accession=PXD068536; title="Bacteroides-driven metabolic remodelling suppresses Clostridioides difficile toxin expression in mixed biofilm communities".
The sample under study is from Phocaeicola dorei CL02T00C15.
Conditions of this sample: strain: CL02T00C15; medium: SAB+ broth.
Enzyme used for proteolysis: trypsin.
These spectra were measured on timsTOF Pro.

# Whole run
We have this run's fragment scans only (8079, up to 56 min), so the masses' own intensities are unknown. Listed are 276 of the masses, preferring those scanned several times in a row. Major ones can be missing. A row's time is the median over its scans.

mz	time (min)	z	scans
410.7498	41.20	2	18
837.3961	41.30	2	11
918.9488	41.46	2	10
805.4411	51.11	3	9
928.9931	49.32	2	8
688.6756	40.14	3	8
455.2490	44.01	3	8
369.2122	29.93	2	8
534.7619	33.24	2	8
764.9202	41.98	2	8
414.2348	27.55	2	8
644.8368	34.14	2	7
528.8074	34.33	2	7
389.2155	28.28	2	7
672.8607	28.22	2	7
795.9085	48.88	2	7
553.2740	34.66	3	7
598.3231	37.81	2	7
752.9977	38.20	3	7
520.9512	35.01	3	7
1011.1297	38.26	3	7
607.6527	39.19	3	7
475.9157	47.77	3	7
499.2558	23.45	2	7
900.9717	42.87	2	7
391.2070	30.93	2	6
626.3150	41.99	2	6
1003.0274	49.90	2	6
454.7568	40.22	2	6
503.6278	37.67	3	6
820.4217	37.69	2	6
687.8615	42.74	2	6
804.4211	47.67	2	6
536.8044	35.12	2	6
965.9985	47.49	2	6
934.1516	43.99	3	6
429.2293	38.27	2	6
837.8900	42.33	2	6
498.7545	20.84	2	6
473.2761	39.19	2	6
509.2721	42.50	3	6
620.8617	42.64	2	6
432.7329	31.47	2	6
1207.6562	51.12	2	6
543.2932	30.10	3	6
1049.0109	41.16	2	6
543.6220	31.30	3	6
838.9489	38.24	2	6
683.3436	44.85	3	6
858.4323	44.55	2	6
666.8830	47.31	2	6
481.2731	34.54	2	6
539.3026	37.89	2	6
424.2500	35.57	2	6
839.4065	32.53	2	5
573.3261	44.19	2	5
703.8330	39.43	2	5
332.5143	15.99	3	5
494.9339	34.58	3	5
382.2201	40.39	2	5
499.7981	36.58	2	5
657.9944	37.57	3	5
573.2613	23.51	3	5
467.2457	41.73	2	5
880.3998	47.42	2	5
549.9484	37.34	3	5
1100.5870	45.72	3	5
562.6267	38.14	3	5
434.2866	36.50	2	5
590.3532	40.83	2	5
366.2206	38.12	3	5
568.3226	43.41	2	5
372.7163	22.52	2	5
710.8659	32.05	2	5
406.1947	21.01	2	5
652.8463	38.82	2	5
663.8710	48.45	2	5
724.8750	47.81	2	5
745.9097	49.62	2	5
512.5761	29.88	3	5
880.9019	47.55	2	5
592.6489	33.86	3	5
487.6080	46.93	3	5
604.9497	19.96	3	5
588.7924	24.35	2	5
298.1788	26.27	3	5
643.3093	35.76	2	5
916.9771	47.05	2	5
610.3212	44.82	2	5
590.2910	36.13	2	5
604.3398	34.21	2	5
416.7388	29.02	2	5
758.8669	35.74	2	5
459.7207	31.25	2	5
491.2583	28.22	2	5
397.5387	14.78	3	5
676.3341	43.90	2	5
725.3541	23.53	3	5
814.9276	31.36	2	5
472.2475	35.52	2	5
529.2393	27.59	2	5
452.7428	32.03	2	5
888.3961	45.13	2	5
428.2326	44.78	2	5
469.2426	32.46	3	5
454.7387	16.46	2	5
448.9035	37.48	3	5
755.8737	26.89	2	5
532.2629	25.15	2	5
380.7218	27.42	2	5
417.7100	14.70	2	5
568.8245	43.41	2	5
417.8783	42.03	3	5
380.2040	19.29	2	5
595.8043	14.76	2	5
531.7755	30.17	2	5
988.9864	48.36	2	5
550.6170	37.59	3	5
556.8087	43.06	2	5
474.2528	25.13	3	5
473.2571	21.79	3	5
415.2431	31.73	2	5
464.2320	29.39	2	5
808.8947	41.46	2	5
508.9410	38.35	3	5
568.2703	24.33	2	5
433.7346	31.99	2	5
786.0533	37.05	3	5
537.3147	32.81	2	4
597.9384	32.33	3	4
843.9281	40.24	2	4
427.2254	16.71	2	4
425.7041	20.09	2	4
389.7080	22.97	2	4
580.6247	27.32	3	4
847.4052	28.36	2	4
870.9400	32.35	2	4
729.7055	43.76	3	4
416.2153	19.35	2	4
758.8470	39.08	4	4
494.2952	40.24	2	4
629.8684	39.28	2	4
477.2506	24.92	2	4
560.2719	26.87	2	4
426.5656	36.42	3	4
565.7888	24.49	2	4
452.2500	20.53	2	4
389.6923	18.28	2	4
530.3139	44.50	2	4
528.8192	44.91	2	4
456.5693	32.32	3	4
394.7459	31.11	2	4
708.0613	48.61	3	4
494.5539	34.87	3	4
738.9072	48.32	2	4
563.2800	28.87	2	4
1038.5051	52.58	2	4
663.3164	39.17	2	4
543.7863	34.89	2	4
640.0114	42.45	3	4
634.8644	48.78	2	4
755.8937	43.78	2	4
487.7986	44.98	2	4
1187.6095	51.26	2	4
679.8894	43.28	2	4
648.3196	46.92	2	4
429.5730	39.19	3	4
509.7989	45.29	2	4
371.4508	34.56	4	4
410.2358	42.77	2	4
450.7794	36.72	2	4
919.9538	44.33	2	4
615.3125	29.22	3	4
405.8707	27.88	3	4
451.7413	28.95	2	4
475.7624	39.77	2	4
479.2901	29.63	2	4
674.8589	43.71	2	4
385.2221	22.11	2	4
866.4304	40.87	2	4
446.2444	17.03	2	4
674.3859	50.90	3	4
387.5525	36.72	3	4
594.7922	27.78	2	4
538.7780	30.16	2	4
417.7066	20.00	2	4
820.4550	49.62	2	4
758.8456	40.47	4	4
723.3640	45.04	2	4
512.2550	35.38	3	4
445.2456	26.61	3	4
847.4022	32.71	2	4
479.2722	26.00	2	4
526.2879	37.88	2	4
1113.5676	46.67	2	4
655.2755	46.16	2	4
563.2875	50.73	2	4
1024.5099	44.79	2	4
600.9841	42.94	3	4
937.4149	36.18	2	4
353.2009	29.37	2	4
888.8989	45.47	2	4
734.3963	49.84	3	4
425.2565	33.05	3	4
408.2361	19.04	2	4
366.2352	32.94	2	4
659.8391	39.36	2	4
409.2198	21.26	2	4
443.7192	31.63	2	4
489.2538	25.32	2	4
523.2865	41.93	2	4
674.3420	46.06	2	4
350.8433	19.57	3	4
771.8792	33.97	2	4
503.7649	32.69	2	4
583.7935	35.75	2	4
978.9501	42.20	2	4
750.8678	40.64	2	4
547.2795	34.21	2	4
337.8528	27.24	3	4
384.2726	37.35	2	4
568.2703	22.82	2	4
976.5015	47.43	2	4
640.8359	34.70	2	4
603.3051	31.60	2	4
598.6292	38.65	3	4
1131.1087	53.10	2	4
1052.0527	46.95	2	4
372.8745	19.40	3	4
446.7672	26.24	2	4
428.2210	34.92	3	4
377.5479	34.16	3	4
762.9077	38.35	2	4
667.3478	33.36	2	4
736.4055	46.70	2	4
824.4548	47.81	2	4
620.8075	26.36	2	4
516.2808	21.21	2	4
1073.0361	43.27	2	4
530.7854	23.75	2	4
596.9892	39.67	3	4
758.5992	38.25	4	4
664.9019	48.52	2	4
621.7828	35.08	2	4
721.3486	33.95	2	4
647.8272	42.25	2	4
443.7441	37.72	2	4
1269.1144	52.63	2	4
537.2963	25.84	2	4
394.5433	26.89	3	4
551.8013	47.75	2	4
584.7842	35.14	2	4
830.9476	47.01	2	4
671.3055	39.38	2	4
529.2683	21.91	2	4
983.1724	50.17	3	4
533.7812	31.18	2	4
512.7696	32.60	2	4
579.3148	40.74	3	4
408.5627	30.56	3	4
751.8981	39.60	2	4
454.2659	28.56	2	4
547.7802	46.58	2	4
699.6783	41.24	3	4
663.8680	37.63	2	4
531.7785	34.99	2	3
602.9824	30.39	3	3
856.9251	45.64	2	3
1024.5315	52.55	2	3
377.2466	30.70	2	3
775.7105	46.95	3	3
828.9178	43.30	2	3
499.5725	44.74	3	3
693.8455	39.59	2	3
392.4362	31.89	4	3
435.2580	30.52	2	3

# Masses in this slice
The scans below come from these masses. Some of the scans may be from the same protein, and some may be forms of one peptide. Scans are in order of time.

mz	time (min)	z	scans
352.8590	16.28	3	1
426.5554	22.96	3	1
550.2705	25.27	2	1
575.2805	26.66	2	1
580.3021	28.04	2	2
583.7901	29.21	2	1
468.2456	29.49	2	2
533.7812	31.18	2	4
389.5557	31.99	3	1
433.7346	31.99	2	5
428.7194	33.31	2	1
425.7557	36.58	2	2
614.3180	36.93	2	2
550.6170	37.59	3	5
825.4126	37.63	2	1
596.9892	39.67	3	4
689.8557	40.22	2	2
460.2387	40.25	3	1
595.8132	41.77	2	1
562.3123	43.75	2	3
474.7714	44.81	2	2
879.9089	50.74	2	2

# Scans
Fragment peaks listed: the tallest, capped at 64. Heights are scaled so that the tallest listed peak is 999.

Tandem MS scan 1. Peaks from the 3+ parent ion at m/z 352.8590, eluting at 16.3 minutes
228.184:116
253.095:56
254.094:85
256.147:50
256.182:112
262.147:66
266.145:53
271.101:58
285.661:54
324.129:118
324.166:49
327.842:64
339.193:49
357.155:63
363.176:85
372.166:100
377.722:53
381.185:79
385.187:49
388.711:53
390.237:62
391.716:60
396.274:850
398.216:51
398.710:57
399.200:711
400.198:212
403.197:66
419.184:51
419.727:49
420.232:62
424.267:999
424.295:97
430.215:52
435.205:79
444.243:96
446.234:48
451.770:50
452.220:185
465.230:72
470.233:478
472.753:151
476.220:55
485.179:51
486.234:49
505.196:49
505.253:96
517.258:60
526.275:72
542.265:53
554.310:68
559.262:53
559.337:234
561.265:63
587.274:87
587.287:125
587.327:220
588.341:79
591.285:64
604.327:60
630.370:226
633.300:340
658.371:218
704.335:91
Peak identities:
m/z 228.184: a2
m/z 253.095: int HD
m/z 256.182: b2
m/z 285.661: b5-NH3++
m/z 324.129: int AHD
m/z 372.166: int YAH
m/z 381.185: y3-H2O
m/z 396.274: a4
m/z 398.216: b7++
m/z 399.200: y3
m/z 403.197: int PAYA
m/z 424.267: b4
m/z 452.220: y4-H2O
m/z 470.233: y4
m/z 559.337: a5
m/z 587.327: b5
m/z 630.370: a6
m/z 633.300: y5
m/z 658.371: b6
m/z 704.335: y6
Putative peptide: RVPAYAHDK - 99%
Protein: Uncharacterized protein (GKD17_14090, A0A858XPE7)

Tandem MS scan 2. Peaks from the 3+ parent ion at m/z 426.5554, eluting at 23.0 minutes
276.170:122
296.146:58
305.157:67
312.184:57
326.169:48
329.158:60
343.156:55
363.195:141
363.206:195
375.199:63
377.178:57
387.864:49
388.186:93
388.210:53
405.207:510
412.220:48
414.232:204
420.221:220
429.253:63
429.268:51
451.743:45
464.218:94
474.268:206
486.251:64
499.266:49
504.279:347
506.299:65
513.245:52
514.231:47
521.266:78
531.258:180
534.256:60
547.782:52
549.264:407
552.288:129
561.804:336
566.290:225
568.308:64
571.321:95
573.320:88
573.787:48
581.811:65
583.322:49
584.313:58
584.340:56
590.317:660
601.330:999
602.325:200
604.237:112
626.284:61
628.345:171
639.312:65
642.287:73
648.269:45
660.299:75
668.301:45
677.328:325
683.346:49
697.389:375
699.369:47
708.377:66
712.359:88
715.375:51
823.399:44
Peak identities:
m/z 276.170: y2
m/z 326.169: int PVE
m/z 388.186: y3-NH3
m/z 405.207: y3
m/z 420.221: b4
m/z 504.279: y4
m/z 531.258: b5-H2O
m/z 549.264: b5
m/z 583.322: y5-H2O
m/z 584.313: y5-NH3
m/z 601.330: y5
m/z 660.299: b6-NH3
m/z 677.328: b6
m/z 712.359: y6-NH3
Putative peptide: KGSFEQPVETR - 99%
Protein: Peptidylprolyl isomerase (CE91St7_28720, A0A076IK43)

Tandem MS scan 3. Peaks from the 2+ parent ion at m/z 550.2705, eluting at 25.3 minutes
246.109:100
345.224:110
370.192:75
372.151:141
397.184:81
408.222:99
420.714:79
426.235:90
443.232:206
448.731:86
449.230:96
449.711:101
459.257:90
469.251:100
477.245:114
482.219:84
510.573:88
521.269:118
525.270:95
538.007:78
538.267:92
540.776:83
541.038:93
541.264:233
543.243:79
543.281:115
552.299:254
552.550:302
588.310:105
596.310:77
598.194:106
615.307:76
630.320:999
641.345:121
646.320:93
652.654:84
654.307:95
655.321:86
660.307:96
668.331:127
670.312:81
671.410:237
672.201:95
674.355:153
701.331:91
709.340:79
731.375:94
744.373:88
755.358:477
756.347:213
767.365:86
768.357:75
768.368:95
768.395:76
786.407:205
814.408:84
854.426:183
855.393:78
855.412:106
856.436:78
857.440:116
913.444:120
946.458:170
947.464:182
Peak identities:
m/z 246.109: b3
m/z 541.264: prec-H2O++
m/z 668.331: y6
m/z 755.358: y7
m/z 767.365: b8
m/z 854.426: y8
Putative peptide: TGSVSSTFDAK - 90%
Protein: DUF1573 domain-containing protein (CE91St7_22730, A0A076IW76)

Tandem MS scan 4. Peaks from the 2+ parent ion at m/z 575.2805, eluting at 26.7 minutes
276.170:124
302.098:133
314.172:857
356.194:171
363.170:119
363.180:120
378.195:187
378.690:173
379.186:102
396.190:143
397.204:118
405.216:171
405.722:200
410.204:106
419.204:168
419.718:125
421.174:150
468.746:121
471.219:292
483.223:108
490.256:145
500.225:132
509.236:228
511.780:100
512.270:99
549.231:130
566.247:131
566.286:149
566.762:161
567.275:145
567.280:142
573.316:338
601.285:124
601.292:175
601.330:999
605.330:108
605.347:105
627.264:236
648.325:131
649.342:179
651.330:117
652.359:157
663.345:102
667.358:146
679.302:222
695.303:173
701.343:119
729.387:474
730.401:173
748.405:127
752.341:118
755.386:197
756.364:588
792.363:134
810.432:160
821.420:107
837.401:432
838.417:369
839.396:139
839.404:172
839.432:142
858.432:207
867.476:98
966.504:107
Relative to scan 2, this peptide measures about 128.10 Da lighter. Shared peaks include scan 2's y2, y3 and y5. Shifted by that mass: scan 2's b5 to 421.174 (b4 here), b6 to 549.231 (b5 here).
Peak identities:
m/z 276.170: y2
m/z 356.194: y6-H2O++
m/z 405.216: y3
m/z 421.174: b4
m/z 549.231: b5
m/z 566.286: prec-H2O++
m/z 566.762: prec-NH3++
m/z 601.330: y5
m/z 729.387: y6
m/z 858.432: y7
Putative peptide: GSFEQPVETR - 99%
Protein: Peptidylprolyl isomerase (CE91St7_28720, A0A076IK43)

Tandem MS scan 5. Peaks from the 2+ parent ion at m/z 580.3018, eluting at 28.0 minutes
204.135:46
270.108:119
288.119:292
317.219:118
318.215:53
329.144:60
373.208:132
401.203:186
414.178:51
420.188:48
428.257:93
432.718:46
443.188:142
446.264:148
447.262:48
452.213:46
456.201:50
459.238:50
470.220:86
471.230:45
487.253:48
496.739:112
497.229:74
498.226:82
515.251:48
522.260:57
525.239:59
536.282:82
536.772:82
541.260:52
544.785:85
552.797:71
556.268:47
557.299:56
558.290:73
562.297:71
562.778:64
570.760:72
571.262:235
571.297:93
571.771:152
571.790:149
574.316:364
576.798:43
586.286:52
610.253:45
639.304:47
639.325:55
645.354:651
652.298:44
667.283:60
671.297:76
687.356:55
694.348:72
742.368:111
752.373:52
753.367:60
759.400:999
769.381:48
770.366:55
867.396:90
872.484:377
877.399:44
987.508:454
Peak identities:
m/z 204.135: y2
m/z 270.108: b3-H2O
m/z 288.119: b3
m/z 317.219: y3
m/z 329.144: int AQE
m/z 373.208: a4
m/z 401.203: b4
m/z 428.257: y4-H2O
m/z 443.188: int NAQE
m/z 446.264: y4
m/z 487.253: a5
m/z 497.229: b5-H2O
m/z 498.226: b5-NH3
m/z 515.251: b5
m/z 544.785: y10++
m/z 557.299: y5-NH3
m/z 558.290: a6
m/z 571.297: prec-H2O++
m/z 571.790: prec-NH3++
m/z 574.316: y5
m/z 586.286: b6
m/z 645.354: y6
m/z 742.368: y7-NH3
m/z 759.400: y7
m/z 872.484: y8
m/z 987.508: y9
Putative peptide: ATDLNAQELGK - 99%
Protein: Beta-D-galactosidase (CE91St7_37280, A0A076IMG5)

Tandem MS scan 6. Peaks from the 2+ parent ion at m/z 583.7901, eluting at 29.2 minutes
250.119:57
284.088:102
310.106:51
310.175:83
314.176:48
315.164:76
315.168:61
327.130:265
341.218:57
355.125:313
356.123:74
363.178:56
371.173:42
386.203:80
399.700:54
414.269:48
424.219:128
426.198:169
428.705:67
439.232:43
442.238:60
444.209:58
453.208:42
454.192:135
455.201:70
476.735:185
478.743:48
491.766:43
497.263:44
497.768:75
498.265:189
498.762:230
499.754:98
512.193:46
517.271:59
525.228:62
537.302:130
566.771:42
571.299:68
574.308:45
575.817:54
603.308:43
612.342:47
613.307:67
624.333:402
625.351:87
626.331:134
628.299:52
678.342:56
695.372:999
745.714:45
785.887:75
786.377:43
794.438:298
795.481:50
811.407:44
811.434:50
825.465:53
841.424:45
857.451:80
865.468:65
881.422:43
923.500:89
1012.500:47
Peak identities:
m/z 284.088: b3-H2O
m/z 310.175: y2
m/z 315.164: int SIN
m/z 355.125: b4-H2O
m/z 386.203: int ASIN
m/z 424.219: y3
m/z 454.192: b5-H2O
m/z 525.228: b6-H2O
m/z 537.302: y4
m/z 624.333: y5
m/z 678.342: y6-NH3
m/z 695.372: y6
m/z 794.438: y7
m/z 865.468: y8
Putative peptide: EN(deam)GAVASINYK - 95%
Protein: Uncharacterized protein (GKD17_14090, A0A858XPE7)

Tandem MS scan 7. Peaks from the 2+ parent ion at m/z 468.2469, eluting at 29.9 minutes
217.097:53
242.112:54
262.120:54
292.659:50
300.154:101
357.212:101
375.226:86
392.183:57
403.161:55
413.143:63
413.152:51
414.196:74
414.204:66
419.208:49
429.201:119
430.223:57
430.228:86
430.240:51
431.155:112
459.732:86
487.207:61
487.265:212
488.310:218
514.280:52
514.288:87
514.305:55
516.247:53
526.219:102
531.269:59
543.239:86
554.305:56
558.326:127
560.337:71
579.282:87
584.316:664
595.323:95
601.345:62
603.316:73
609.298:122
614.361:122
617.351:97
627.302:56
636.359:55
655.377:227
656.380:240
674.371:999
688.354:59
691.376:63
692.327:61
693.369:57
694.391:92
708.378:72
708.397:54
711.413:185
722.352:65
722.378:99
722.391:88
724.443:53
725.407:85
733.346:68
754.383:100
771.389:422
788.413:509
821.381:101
Peak identities: none
Putative peptide: no confident match

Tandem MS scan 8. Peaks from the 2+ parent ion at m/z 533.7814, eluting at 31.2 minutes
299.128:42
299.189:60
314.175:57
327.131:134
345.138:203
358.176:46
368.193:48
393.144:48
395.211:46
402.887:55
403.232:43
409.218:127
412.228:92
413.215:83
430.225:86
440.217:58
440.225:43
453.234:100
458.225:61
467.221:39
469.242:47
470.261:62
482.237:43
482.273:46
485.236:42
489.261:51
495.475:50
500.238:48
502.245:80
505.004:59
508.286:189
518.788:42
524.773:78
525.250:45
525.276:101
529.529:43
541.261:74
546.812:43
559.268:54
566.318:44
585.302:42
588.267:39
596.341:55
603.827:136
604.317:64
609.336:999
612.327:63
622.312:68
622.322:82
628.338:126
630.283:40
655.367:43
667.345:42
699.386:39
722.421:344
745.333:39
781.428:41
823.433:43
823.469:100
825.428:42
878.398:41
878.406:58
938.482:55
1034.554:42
Peak identities:
m/z 327.131: b4-H2O
m/z 345.138: b4
m/z 403.232: y7-H2O++
m/z 409.218: y3
m/z 430.225: a5
m/z 440.217: b5-H2O
m/z 458.225: b5
m/z 489.261: y9-H2O++
m/z 508.286: y4
m/z 524.773: prec-H2O++
m/z 525.276: prec-NH3++
m/z 541.261: b6-H2O
m/z 559.268: b6
m/z 609.336: y5
m/z 722.421: y6
m/z 823.469: y7
m/z 938.482: y8
Putative peptide: AGDTITVAYR - 99%
Protein: Large ribosomal subunit protein bL19 (rplS, A0AA95HKF5)

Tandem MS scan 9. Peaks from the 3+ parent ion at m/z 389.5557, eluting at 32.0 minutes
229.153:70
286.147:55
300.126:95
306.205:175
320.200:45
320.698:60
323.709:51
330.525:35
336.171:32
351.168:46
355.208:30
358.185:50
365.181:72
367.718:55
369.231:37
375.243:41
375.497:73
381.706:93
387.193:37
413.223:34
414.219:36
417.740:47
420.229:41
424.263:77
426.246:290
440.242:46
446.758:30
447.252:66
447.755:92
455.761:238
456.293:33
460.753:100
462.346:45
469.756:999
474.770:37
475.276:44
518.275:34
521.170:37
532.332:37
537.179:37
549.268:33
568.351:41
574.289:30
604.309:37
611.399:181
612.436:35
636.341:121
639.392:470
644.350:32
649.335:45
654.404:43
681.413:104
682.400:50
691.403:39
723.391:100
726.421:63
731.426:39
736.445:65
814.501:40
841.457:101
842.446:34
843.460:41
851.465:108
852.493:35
Peak identities:
m/z 320.200: y5++
m/z 413.223: y3
m/z 518.275: y9-H2O++
m/z 639.392: y5
m/z 736.445: y6
Putative peptide: IDTTPLITHR - 80%
Protein: Zn-dependent alcohol dehydrogenase (CE91St7_40600, A0AA37KKQ5), if the peptide is right

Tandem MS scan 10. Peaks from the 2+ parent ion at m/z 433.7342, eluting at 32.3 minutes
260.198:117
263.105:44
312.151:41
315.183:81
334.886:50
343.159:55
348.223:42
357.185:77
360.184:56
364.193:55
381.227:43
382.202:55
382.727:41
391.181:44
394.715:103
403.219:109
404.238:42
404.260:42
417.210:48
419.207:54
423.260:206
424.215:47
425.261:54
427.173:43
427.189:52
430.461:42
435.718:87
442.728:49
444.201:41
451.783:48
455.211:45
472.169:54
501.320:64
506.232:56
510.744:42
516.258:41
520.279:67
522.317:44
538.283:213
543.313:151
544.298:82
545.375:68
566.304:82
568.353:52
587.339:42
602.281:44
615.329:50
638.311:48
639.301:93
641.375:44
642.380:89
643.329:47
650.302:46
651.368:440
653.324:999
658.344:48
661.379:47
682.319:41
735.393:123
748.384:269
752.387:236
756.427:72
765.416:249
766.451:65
Peak identities:
m/z 260.198: y2
m/z 312.151: b3-NH3
m/z 343.159: int NLD
m/z 423.260: y3
m/z 427.189: b4-NH3
m/z 444.201: b4
m/z 520.279: y4-H2O
m/z 538.283: y4
m/z 651.368: y5
m/z 748.384: y6-NH3
m/z 765.416: y6
Putative peptide: TNLDYLK - 98%
Protein: Tetratricopeptide repeat protein (DWW04_04920, A0A0K2HKE3)

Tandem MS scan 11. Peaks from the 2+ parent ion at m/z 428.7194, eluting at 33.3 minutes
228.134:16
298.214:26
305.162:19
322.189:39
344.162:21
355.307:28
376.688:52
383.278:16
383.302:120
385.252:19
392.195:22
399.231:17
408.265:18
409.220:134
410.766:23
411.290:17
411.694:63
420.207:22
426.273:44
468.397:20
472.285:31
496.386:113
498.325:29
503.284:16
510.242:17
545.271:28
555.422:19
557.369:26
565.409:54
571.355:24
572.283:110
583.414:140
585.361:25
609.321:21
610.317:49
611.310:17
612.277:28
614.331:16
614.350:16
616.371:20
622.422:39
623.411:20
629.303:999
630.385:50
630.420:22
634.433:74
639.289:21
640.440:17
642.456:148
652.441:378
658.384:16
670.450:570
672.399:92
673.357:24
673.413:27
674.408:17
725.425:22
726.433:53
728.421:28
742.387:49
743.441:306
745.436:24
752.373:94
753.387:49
Peak identities:
m/z 228.134: b2
m/z 305.162: y2-NH3
m/z 322.189: y2
m/z 392.195: y3-NH3
m/z 409.220: y3
m/z 420.207: prec-NH3++
m/z 572.283: y4
m/z 612.277: y5-NH3
m/z 629.303: y5
m/z 742.387: y6
Putative peptide: NIGYSFR - 99%
Protein: DUF4595 domain-containing protein (E1I98_18040, A0A4R4GCP0)

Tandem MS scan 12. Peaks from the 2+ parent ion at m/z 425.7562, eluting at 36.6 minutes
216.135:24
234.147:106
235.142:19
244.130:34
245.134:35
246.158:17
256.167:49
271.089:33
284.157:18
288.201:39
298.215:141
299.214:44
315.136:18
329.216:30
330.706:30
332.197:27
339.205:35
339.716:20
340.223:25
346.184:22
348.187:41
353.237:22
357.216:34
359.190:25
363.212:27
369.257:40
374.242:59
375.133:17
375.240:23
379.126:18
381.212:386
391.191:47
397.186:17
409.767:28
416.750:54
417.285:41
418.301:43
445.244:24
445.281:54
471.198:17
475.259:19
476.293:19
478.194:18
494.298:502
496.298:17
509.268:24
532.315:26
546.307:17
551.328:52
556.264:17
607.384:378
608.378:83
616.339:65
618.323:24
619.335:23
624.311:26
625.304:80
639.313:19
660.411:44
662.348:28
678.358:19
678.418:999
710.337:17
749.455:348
Peak identities:
m/z 216.135: a3
m/z 234.147: y2
m/z 244.130: b3
m/z 256.167: int AAI
m/z 298.215: int AIL
m/z 329.216: a4
m/z 330.706: y6-H2O++
m/z 339.205: b4-H2O
m/z 339.716: y6++
m/z 357.216: b4
m/z 374.242: int ILF
m/z 381.212: y3
m/z 416.750: prec-H2O++
m/z 445.281: int AILF
m/z 476.293: y4-H2O
m/z 494.298: y4
m/z 607.384: y5
m/z 660.411: y6-H2O
m/z 678.418: y6
m/z 749.455: y7
Putative peptide: TAAILFSK - 98%
Protein: Tetratricopeptide repeat protein (DWW04_04920, A0A0K2HKE3)

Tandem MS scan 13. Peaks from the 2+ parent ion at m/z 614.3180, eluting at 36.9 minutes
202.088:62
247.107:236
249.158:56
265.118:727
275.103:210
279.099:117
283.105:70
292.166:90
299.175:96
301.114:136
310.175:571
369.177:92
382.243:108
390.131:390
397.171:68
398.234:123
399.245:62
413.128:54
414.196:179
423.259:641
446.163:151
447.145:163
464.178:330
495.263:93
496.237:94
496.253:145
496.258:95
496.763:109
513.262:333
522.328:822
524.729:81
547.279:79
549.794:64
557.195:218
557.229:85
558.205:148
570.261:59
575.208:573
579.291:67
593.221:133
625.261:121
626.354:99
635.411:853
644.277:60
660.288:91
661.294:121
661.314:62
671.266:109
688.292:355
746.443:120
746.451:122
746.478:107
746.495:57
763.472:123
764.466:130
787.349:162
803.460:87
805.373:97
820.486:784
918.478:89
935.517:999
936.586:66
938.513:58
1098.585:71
Peak identities:
m/z 265.118: a2
m/z 275.103: b2-H2O
m/z 279.099: int YD
m/z 292.166: y2-H2O
m/z 301.114: int DGQ
m/z 310.175: y2
m/z 382.243: y6++
m/z 390.131: b3-H2O
m/z 414.196: int DGQI
m/z 423.259: y3
m/z 447.145: b4-H2O
m/z 464.178: int YDGQ
m/z 522.328: y4
m/z 549.794: y9++
m/z 575.208: b5-H2O
m/z 593.221: b5
m/z 635.411: y5
m/z 688.292: b6-H2O
m/z 746.443: y6-NH3
m/z 763.472: y6
m/z 803.460: y7-NH3
m/z 805.373: b7
m/z 820.486: y7
m/z 935.517: y8
m/z 1098.585: y9
Putative peptide: EYDGQIVIYK - 99%
Protein: Thioredoxin (trxA, A0A5M5ZW57)

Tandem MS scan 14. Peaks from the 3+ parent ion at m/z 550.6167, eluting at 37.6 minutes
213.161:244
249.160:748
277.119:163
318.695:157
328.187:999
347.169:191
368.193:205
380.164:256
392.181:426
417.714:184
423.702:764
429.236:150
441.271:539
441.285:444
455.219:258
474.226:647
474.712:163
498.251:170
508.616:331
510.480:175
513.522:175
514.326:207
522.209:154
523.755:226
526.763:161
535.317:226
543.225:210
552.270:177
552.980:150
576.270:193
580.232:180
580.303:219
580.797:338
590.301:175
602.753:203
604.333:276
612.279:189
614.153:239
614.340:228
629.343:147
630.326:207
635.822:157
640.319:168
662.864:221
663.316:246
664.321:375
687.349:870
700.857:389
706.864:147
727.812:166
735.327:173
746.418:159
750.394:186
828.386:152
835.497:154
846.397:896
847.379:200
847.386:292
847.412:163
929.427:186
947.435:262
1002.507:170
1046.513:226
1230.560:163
Peak identities:
m/z 249.160: a2
m/z 328.187: int IDV
m/z 392.181: b3
m/z 423.702: y7++
m/z 441.271: int IDVL
m/z 474.226: y8++
m/z 523.755: y9++
m/z 580.303: y10++
m/z 604.333: b5
m/z 687.349: y12++
m/z 828.386: y7-H2O
m/z 846.397: y7
m/z 929.427: y8-H2O
m/z 947.435: y8
m/z 1046.513: y9
Putative peptide: YIDVLVTPSDEDRK - 90%
Protein: Peptidylprolyl isomerase (CE91St7_28720, A0A076IK43)

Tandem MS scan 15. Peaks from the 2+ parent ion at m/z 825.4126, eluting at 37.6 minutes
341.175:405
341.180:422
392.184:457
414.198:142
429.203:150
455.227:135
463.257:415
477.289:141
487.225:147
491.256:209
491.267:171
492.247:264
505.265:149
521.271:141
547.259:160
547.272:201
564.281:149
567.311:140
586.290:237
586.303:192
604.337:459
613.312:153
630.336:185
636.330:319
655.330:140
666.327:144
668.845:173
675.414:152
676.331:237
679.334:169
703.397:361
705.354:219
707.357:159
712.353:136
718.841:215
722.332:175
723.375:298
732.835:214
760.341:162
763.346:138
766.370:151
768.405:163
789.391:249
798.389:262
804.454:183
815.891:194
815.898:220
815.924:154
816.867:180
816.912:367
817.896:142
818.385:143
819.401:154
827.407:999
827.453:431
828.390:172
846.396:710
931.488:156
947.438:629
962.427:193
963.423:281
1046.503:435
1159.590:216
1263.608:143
Same neutral mass as scan 14, in a different charge state and at about the same time. The peaks in common include scan 14's b3, b5, y7, y8 and y9.
Peak identities:
m/z 392.184: b3
m/z 463.257: a4
m/z 491.256: b4
m/z 604.337: b5
m/z 703.397: b6
m/z 804.454: b7
m/z 816.912: prec-NH3++
m/z 828.390: y7-H2O
m/z 846.396: y7
m/z 947.438: y8
m/z 1046.503: y9
m/z 1159.590: y10
Putative peptide: YIDVLVTPSDEDRK - 90%
Protein: Peptidylprolyl isomerase (CE91St7_28720, A0A076IK43)

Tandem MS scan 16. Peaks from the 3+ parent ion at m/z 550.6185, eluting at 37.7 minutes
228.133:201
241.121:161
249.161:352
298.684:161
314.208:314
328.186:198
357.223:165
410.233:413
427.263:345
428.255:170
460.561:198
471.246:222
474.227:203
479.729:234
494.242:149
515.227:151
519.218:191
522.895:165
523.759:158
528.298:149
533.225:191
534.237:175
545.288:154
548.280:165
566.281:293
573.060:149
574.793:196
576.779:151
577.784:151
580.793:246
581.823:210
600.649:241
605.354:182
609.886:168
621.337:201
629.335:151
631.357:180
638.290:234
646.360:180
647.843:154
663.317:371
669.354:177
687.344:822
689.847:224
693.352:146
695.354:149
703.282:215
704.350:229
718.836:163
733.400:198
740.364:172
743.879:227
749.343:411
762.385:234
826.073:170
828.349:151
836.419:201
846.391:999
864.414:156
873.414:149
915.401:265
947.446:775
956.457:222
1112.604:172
The same precursor as scan 14 and at about the same time. Shared peaks include that scan's y7, y8, y8++, y9++ and y12++.
Peak identities:
m/z 249.161: a2
m/z 314.208: int LVT
m/z 328.186: int IDV
m/z 474.227: y8++
m/z 523.759: y9++
m/z 687.344: y12++
m/z 743.879: y13++
m/z 749.343: y6
m/z 846.391: y7
m/z 947.446: y8
Putative peptide: YIDVLVTPSDEDRK - 90%
Protein: Peptidylprolyl isomerase (CE91St7_28720, A0A076IK43)

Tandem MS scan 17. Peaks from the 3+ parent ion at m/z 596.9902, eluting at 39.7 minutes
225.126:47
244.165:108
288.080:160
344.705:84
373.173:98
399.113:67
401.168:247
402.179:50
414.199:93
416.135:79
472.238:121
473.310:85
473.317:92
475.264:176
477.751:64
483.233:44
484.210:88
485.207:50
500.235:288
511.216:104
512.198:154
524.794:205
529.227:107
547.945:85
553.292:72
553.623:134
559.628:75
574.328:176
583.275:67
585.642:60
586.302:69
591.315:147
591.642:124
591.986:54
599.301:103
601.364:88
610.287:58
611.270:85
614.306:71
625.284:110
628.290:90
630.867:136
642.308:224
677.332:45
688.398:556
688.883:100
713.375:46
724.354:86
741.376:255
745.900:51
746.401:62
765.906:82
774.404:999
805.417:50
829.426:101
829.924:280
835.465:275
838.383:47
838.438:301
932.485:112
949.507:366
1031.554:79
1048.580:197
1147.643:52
Peak identities:
m/z 225.126: b2-NH3
m/z 244.165: y2
m/z 288.080: int GDD
m/z 344.705: y6++
m/z 401.168: int GDDL
m/z 414.199: b4
m/z 473.310: y4
m/z 475.264: y8++
m/z 511.216: b5-H2O
m/z 512.198: b5-NH3
m/z 524.794: y9++
m/z 529.227: b5
m/z 574.328: y10++
m/z 591.315: prec-NH3+++
m/z 601.364: y5
m/z 625.284: b6-NH3
m/z 630.867: y11++
m/z 642.308: b6
m/z 688.398: y6
m/z 724.354: b7-NH3
m/z 741.376: b7
m/z 745.900: y13++
m/z 746.401: y13++ 13C
m/z 765.906: y14-NH3++
m/z 774.404: y14++
m/z 829.426: y15-H2O++
m/z 829.924: y15-NH3++
m/z 835.465: y7
m/z 838.438: y15++
m/z 932.485: y8-NH3
m/z 949.507: y8
m/z 1031.554: y9-NH3
m/z 1048.580: y9
m/z 1147.643: y10
Putative peptide: LQGDDLVVNFSQTKPK - 99%
Protein: Beta-D-galactosidase (CE91St7_37280, A0A076IMG5)

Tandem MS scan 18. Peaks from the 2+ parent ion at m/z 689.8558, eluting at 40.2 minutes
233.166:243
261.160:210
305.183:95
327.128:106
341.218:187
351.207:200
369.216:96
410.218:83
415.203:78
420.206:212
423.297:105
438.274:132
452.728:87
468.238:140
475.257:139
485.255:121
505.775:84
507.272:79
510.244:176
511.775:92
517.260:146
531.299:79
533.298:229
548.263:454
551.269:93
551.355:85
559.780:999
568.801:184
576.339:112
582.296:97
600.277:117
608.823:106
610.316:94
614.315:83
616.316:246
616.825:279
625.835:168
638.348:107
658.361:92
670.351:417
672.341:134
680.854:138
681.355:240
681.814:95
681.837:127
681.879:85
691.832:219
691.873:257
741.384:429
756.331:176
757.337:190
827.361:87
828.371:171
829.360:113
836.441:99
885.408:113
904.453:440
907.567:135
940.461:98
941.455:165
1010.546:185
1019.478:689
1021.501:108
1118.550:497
Peak identities:
m/z 233.166: a2
m/z 261.160: b2
m/z 305.183: y3
m/z 420.206: y4
m/z 452.728: y8++
m/z 475.257: b4
m/z 485.255: int YAHL
m/z 510.244: y9++
m/z 533.298: y5
m/z 551.269: y10-NH3++
m/z 559.780: y10++
m/z 616.316: y11++
m/z 670.351: y6
m/z 680.854: prec-H2O++
m/z 741.384: y7
m/z 904.453: y8
m/z 1019.478: y9
m/z 1118.550: y10
Putative peptide: FLVDYAHLDASK - 99%
Protein: Peptidylprolyl isomerase (CE91St7_28720, A0A076IK43)
Likely interfering peptide: GAPIVIAGGYGMGSK (2+, m/z 689.36): b5 438.274, b6 551.355, y8 756.331, y10 940.461

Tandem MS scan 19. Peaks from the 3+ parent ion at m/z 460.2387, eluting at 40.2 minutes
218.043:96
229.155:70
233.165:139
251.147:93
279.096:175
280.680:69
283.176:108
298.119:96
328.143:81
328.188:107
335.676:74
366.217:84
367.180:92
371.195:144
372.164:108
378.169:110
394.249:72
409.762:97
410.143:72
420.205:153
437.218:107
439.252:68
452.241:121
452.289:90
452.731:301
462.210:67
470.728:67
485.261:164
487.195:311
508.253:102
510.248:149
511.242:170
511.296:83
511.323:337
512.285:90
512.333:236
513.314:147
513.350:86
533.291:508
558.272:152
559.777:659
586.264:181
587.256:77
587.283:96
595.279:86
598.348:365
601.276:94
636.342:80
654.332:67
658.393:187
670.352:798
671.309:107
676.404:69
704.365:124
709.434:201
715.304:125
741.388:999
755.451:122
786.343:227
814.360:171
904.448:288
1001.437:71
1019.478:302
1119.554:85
The same neutral mass as scan 18, at another charge and at about the same time. The peaks in common include that scan's y5, y6, y7, y8, y8++, y9, y9++ and y10++.
Peak identities:
m/z 233.165: a2
m/z 251.147: int HL
m/z 279.096: int DY
m/z 328.188: int LVD
m/z 335.676: y6++
m/z 371.195: y7++
m/z 372.164: int YAH
m/z 420.205: y4
m/z 452.731: y8++
m/z 487.195: int DYAH
m/z 510.248: y9++
m/z 533.291: y5
m/z 559.777: y10++
m/z 670.352: y6
m/z 741.388: y7
m/z 904.448: y8
m/z 1019.478: y9
Putative peptide: FLVDYAHLDASK - 99%
Protein: Peptidylprolyl isomerase (CE91St7_28720, A0A076IK43)

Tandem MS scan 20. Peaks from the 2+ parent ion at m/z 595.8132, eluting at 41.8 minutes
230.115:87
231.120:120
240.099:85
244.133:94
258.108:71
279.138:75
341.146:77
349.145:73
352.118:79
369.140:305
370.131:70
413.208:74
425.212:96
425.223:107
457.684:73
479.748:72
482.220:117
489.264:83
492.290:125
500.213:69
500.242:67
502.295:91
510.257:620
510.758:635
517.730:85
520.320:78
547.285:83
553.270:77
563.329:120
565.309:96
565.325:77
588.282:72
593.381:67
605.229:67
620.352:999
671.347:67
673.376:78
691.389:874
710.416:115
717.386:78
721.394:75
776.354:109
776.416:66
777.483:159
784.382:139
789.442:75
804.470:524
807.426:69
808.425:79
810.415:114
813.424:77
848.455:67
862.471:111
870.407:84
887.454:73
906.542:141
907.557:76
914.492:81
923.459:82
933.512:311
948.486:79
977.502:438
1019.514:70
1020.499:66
Peak identities:
m/z 230.115: a2
m/z 240.099: b2-H2O
m/z 258.108: b2
m/z 369.140: b3-H2O
m/z 482.220: b4-H2O
m/z 492.290: y4
m/z 500.242: b4
m/z 553.270: b5-H2O
m/z 563.329: y5
m/z 620.352: y6
m/z 691.389: y7
m/z 804.470: y8
m/z 933.512: y9
Putative peptide: EQELAGAFGIR - 99%
Protein: Thioredoxin (trxA, A0A5M5ZW57)

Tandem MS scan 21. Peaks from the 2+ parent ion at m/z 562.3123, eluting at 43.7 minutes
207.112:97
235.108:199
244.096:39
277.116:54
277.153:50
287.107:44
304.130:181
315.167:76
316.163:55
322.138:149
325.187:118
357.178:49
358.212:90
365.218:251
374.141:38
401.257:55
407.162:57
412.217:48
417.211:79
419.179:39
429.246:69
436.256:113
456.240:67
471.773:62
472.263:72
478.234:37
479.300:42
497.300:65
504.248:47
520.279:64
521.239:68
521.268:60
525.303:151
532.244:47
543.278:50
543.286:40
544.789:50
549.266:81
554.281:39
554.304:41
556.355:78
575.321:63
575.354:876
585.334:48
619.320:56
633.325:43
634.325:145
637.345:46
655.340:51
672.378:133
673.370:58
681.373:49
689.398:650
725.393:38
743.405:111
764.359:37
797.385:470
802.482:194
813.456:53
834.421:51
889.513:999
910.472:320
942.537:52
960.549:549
Peak identities:
m/z 207.112: a2
m/z 235.108: b2
m/z 304.130: b3-H2O
m/z 315.167: int SLN
m/z 322.138: b3
m/z 325.187: int LNP
m/z 358.212: int PLF
m/z 365.218: y3
m/z 412.217: int SLNP
m/z 417.211: b4-H2O
m/z 429.246: int PLFA
m/z 436.256: y8-H2O++
m/z 471.773: y9-H2O++
m/z 472.263: y9-NH3++
m/z 521.268: a5
m/z 532.244: b5-NH3
m/z 549.266: b5
m/z 575.354: y5
m/z 689.398: y6
m/z 802.482: y7
m/z 889.513: y8
m/z 942.537: y9-H2O
m/z 960.549: y9
Putative peptide: YASLNPLFAK - 99%
Protein: Beta-D-galactosidase (CE91St7_37280, A0A076IMG5)

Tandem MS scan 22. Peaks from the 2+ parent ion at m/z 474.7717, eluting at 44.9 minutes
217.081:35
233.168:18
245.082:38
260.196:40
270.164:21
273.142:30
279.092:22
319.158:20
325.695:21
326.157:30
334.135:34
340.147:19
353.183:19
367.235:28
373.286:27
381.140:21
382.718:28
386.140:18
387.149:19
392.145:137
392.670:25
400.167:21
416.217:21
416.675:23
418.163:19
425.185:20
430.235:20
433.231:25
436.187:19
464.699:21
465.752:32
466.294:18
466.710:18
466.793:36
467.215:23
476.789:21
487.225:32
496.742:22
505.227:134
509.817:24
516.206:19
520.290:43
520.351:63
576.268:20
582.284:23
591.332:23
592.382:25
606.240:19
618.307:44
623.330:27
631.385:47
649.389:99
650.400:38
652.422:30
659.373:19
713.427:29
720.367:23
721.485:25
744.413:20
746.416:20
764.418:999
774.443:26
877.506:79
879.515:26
Peak identities:
m/z 260.196: y2
m/z 373.286: y3
m/z 382.718: y6++
m/z 392.145: int DEF
m/z 505.227: int IDEF
m/z 520.351: y4
m/z 576.268: b5
m/z 631.385: y5-H2O
m/z 649.389: y5
m/z 746.416: y6-H2O
m/z 764.418: y6
m/z 877.506: y7
Putative peptide: AIDEFLLK - 99%
Protein: Thioredoxin (trxA, A0A5M5ZW57)

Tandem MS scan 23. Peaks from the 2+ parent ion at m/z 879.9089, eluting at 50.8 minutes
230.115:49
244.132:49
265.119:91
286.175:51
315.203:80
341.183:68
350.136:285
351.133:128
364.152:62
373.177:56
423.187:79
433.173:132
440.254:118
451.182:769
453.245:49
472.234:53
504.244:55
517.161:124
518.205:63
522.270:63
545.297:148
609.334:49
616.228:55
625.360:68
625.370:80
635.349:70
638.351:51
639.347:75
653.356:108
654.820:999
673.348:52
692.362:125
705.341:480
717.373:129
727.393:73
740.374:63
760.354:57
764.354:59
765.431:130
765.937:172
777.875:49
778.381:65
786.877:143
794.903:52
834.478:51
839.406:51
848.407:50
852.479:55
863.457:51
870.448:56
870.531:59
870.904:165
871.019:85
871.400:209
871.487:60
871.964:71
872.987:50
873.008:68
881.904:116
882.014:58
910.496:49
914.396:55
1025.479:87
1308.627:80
Peak identities:
m/z 265.119: int YT
m/z 315.203: y3
m/z 350.136: b3
m/z 423.187: a4
m/z 433.173: b4-H2O
m/z 451.182: b4
m/z 504.244: y9-H2O++
m/z 518.205: int PWM(ox)S
m/z 545.297: y5
m/z 654.820: y11++
m/z 673.348: y12-CH4SO++
m/z 692.362: y6
m/z 705.341: y12++
m/z 777.875: y13-H2O++
m/z 778.381: y13-H2O++ 13C
m/z 786.877: y13++
m/z 870.904: prec-H2O++
m/z 871.400: prec-NH3++
m/z 1308.627: y11
Putative peptide: DAYTPWM(ox)SVFTEAPK - 98%
Protein: Tetratricopeptide repeat protein (DWW04_04920, A0A0K2HKE3)

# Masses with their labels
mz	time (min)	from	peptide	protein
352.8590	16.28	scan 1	RVPAYAHDK	Uncharacterized protein (A0A858XPE7)
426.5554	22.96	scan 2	KGSFEQPVETR	Peptidylprolyl isomerase (A0A076IK43)
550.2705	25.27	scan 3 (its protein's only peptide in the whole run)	TGSVSSTFDAK	DUF1573 domain-containing protein (A0A076IW76) (rests on one peptide)
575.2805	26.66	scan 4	GSFEQPVETR	Peptidylprolyl isomerase (A0A076IK43)
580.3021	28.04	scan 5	ATDLNAQELGK	Beta-D-galactosidase (A0A076IMG5)
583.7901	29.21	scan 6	EN(deam)GAVASINYK	Uncharacterized protein (A0A858XPE7)
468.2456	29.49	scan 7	unknown	-
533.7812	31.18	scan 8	AGDTITVAYR	rplS
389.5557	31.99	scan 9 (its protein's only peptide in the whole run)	IDTTPLITHR (uncertain)	Zn-dependent alcohol dehydrogenase (A0AA37KKQ5), if the peptide is right (rests on one peptide)
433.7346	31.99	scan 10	TNLDYLK	Tetratricopeptide repeat protein (A0A0K2HKE3)
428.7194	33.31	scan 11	NIGYSFR	DUF4595 domain-containing protein (A0A4R4GCP0)
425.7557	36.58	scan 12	TAAILFSK	Tetratricopeptide repeat protein (A0A0K2HKE3)
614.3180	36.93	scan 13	EYDGQIVIYK	trxA
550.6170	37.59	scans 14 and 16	YIDVLVTPSDEDRK	Peptidylprolyl isomerase (A0A076IK43)
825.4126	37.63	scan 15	YIDVLVTPSDEDRK	Peptidylprolyl isomerase (A0A076IK43)
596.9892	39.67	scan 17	LQGDDLVVNFSQTKPK	Beta-D-galactosidase (A0A076IMG5)
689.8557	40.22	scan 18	FLVDYAHLDASK	Peptidylprolyl isomerase (A0A076IK43)
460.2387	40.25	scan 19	FLVDYAHLDASK	Peptidylprolyl isomerase (A0A076IK43)
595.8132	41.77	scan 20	EQELAGAFGIR	trxA
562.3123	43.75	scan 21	YASLNPLFAK	Beta-D-galactosidase (A0A076IMG5)
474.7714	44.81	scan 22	AIDEFLLK	trxA
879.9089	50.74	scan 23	DAYTPWM(ox)SVFTEAPK	Tetratricopeptide repeat protein (A0A0K2HKE3)

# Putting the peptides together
- Scans 1 and 6: 2 peptides of Uncharacterized protein (GKD17_14090, A0A858XPE7). These scans cover residues 36-44 and 73-83 of its 146 residues.
- Scans 2, 4, 14, 15, 16, 18 and 19: 4 peptides of Peptidylprolyl isomerase (CE91St7_28720, A0A076IK43). These scans cover residues 147-158, 248-258 and 262-275 of its 710 residues.
- Scans 5, 17 and 21: 3 peptides of Beta-D-galactosidase (CE91St7_37280, A0A076IMG5). These scans cover residues 12-21, 28-38 and 41-56 of its 146 residues.
- Scans 10, 12 and 23: 3 peptides of Tetratricopeptide repeat protein (DWW04_04920, A0A0K2HKE3). These scans cover residues 58-72, 254-260 and 334-341 of its 451 residues.
- Scans 13, 20 and 22: 3 peptides of Thioredoxin (trxA, A0A5M5ZW57). These scans cover residues 97-106, 112-122 and 151-158 of its 159 residues.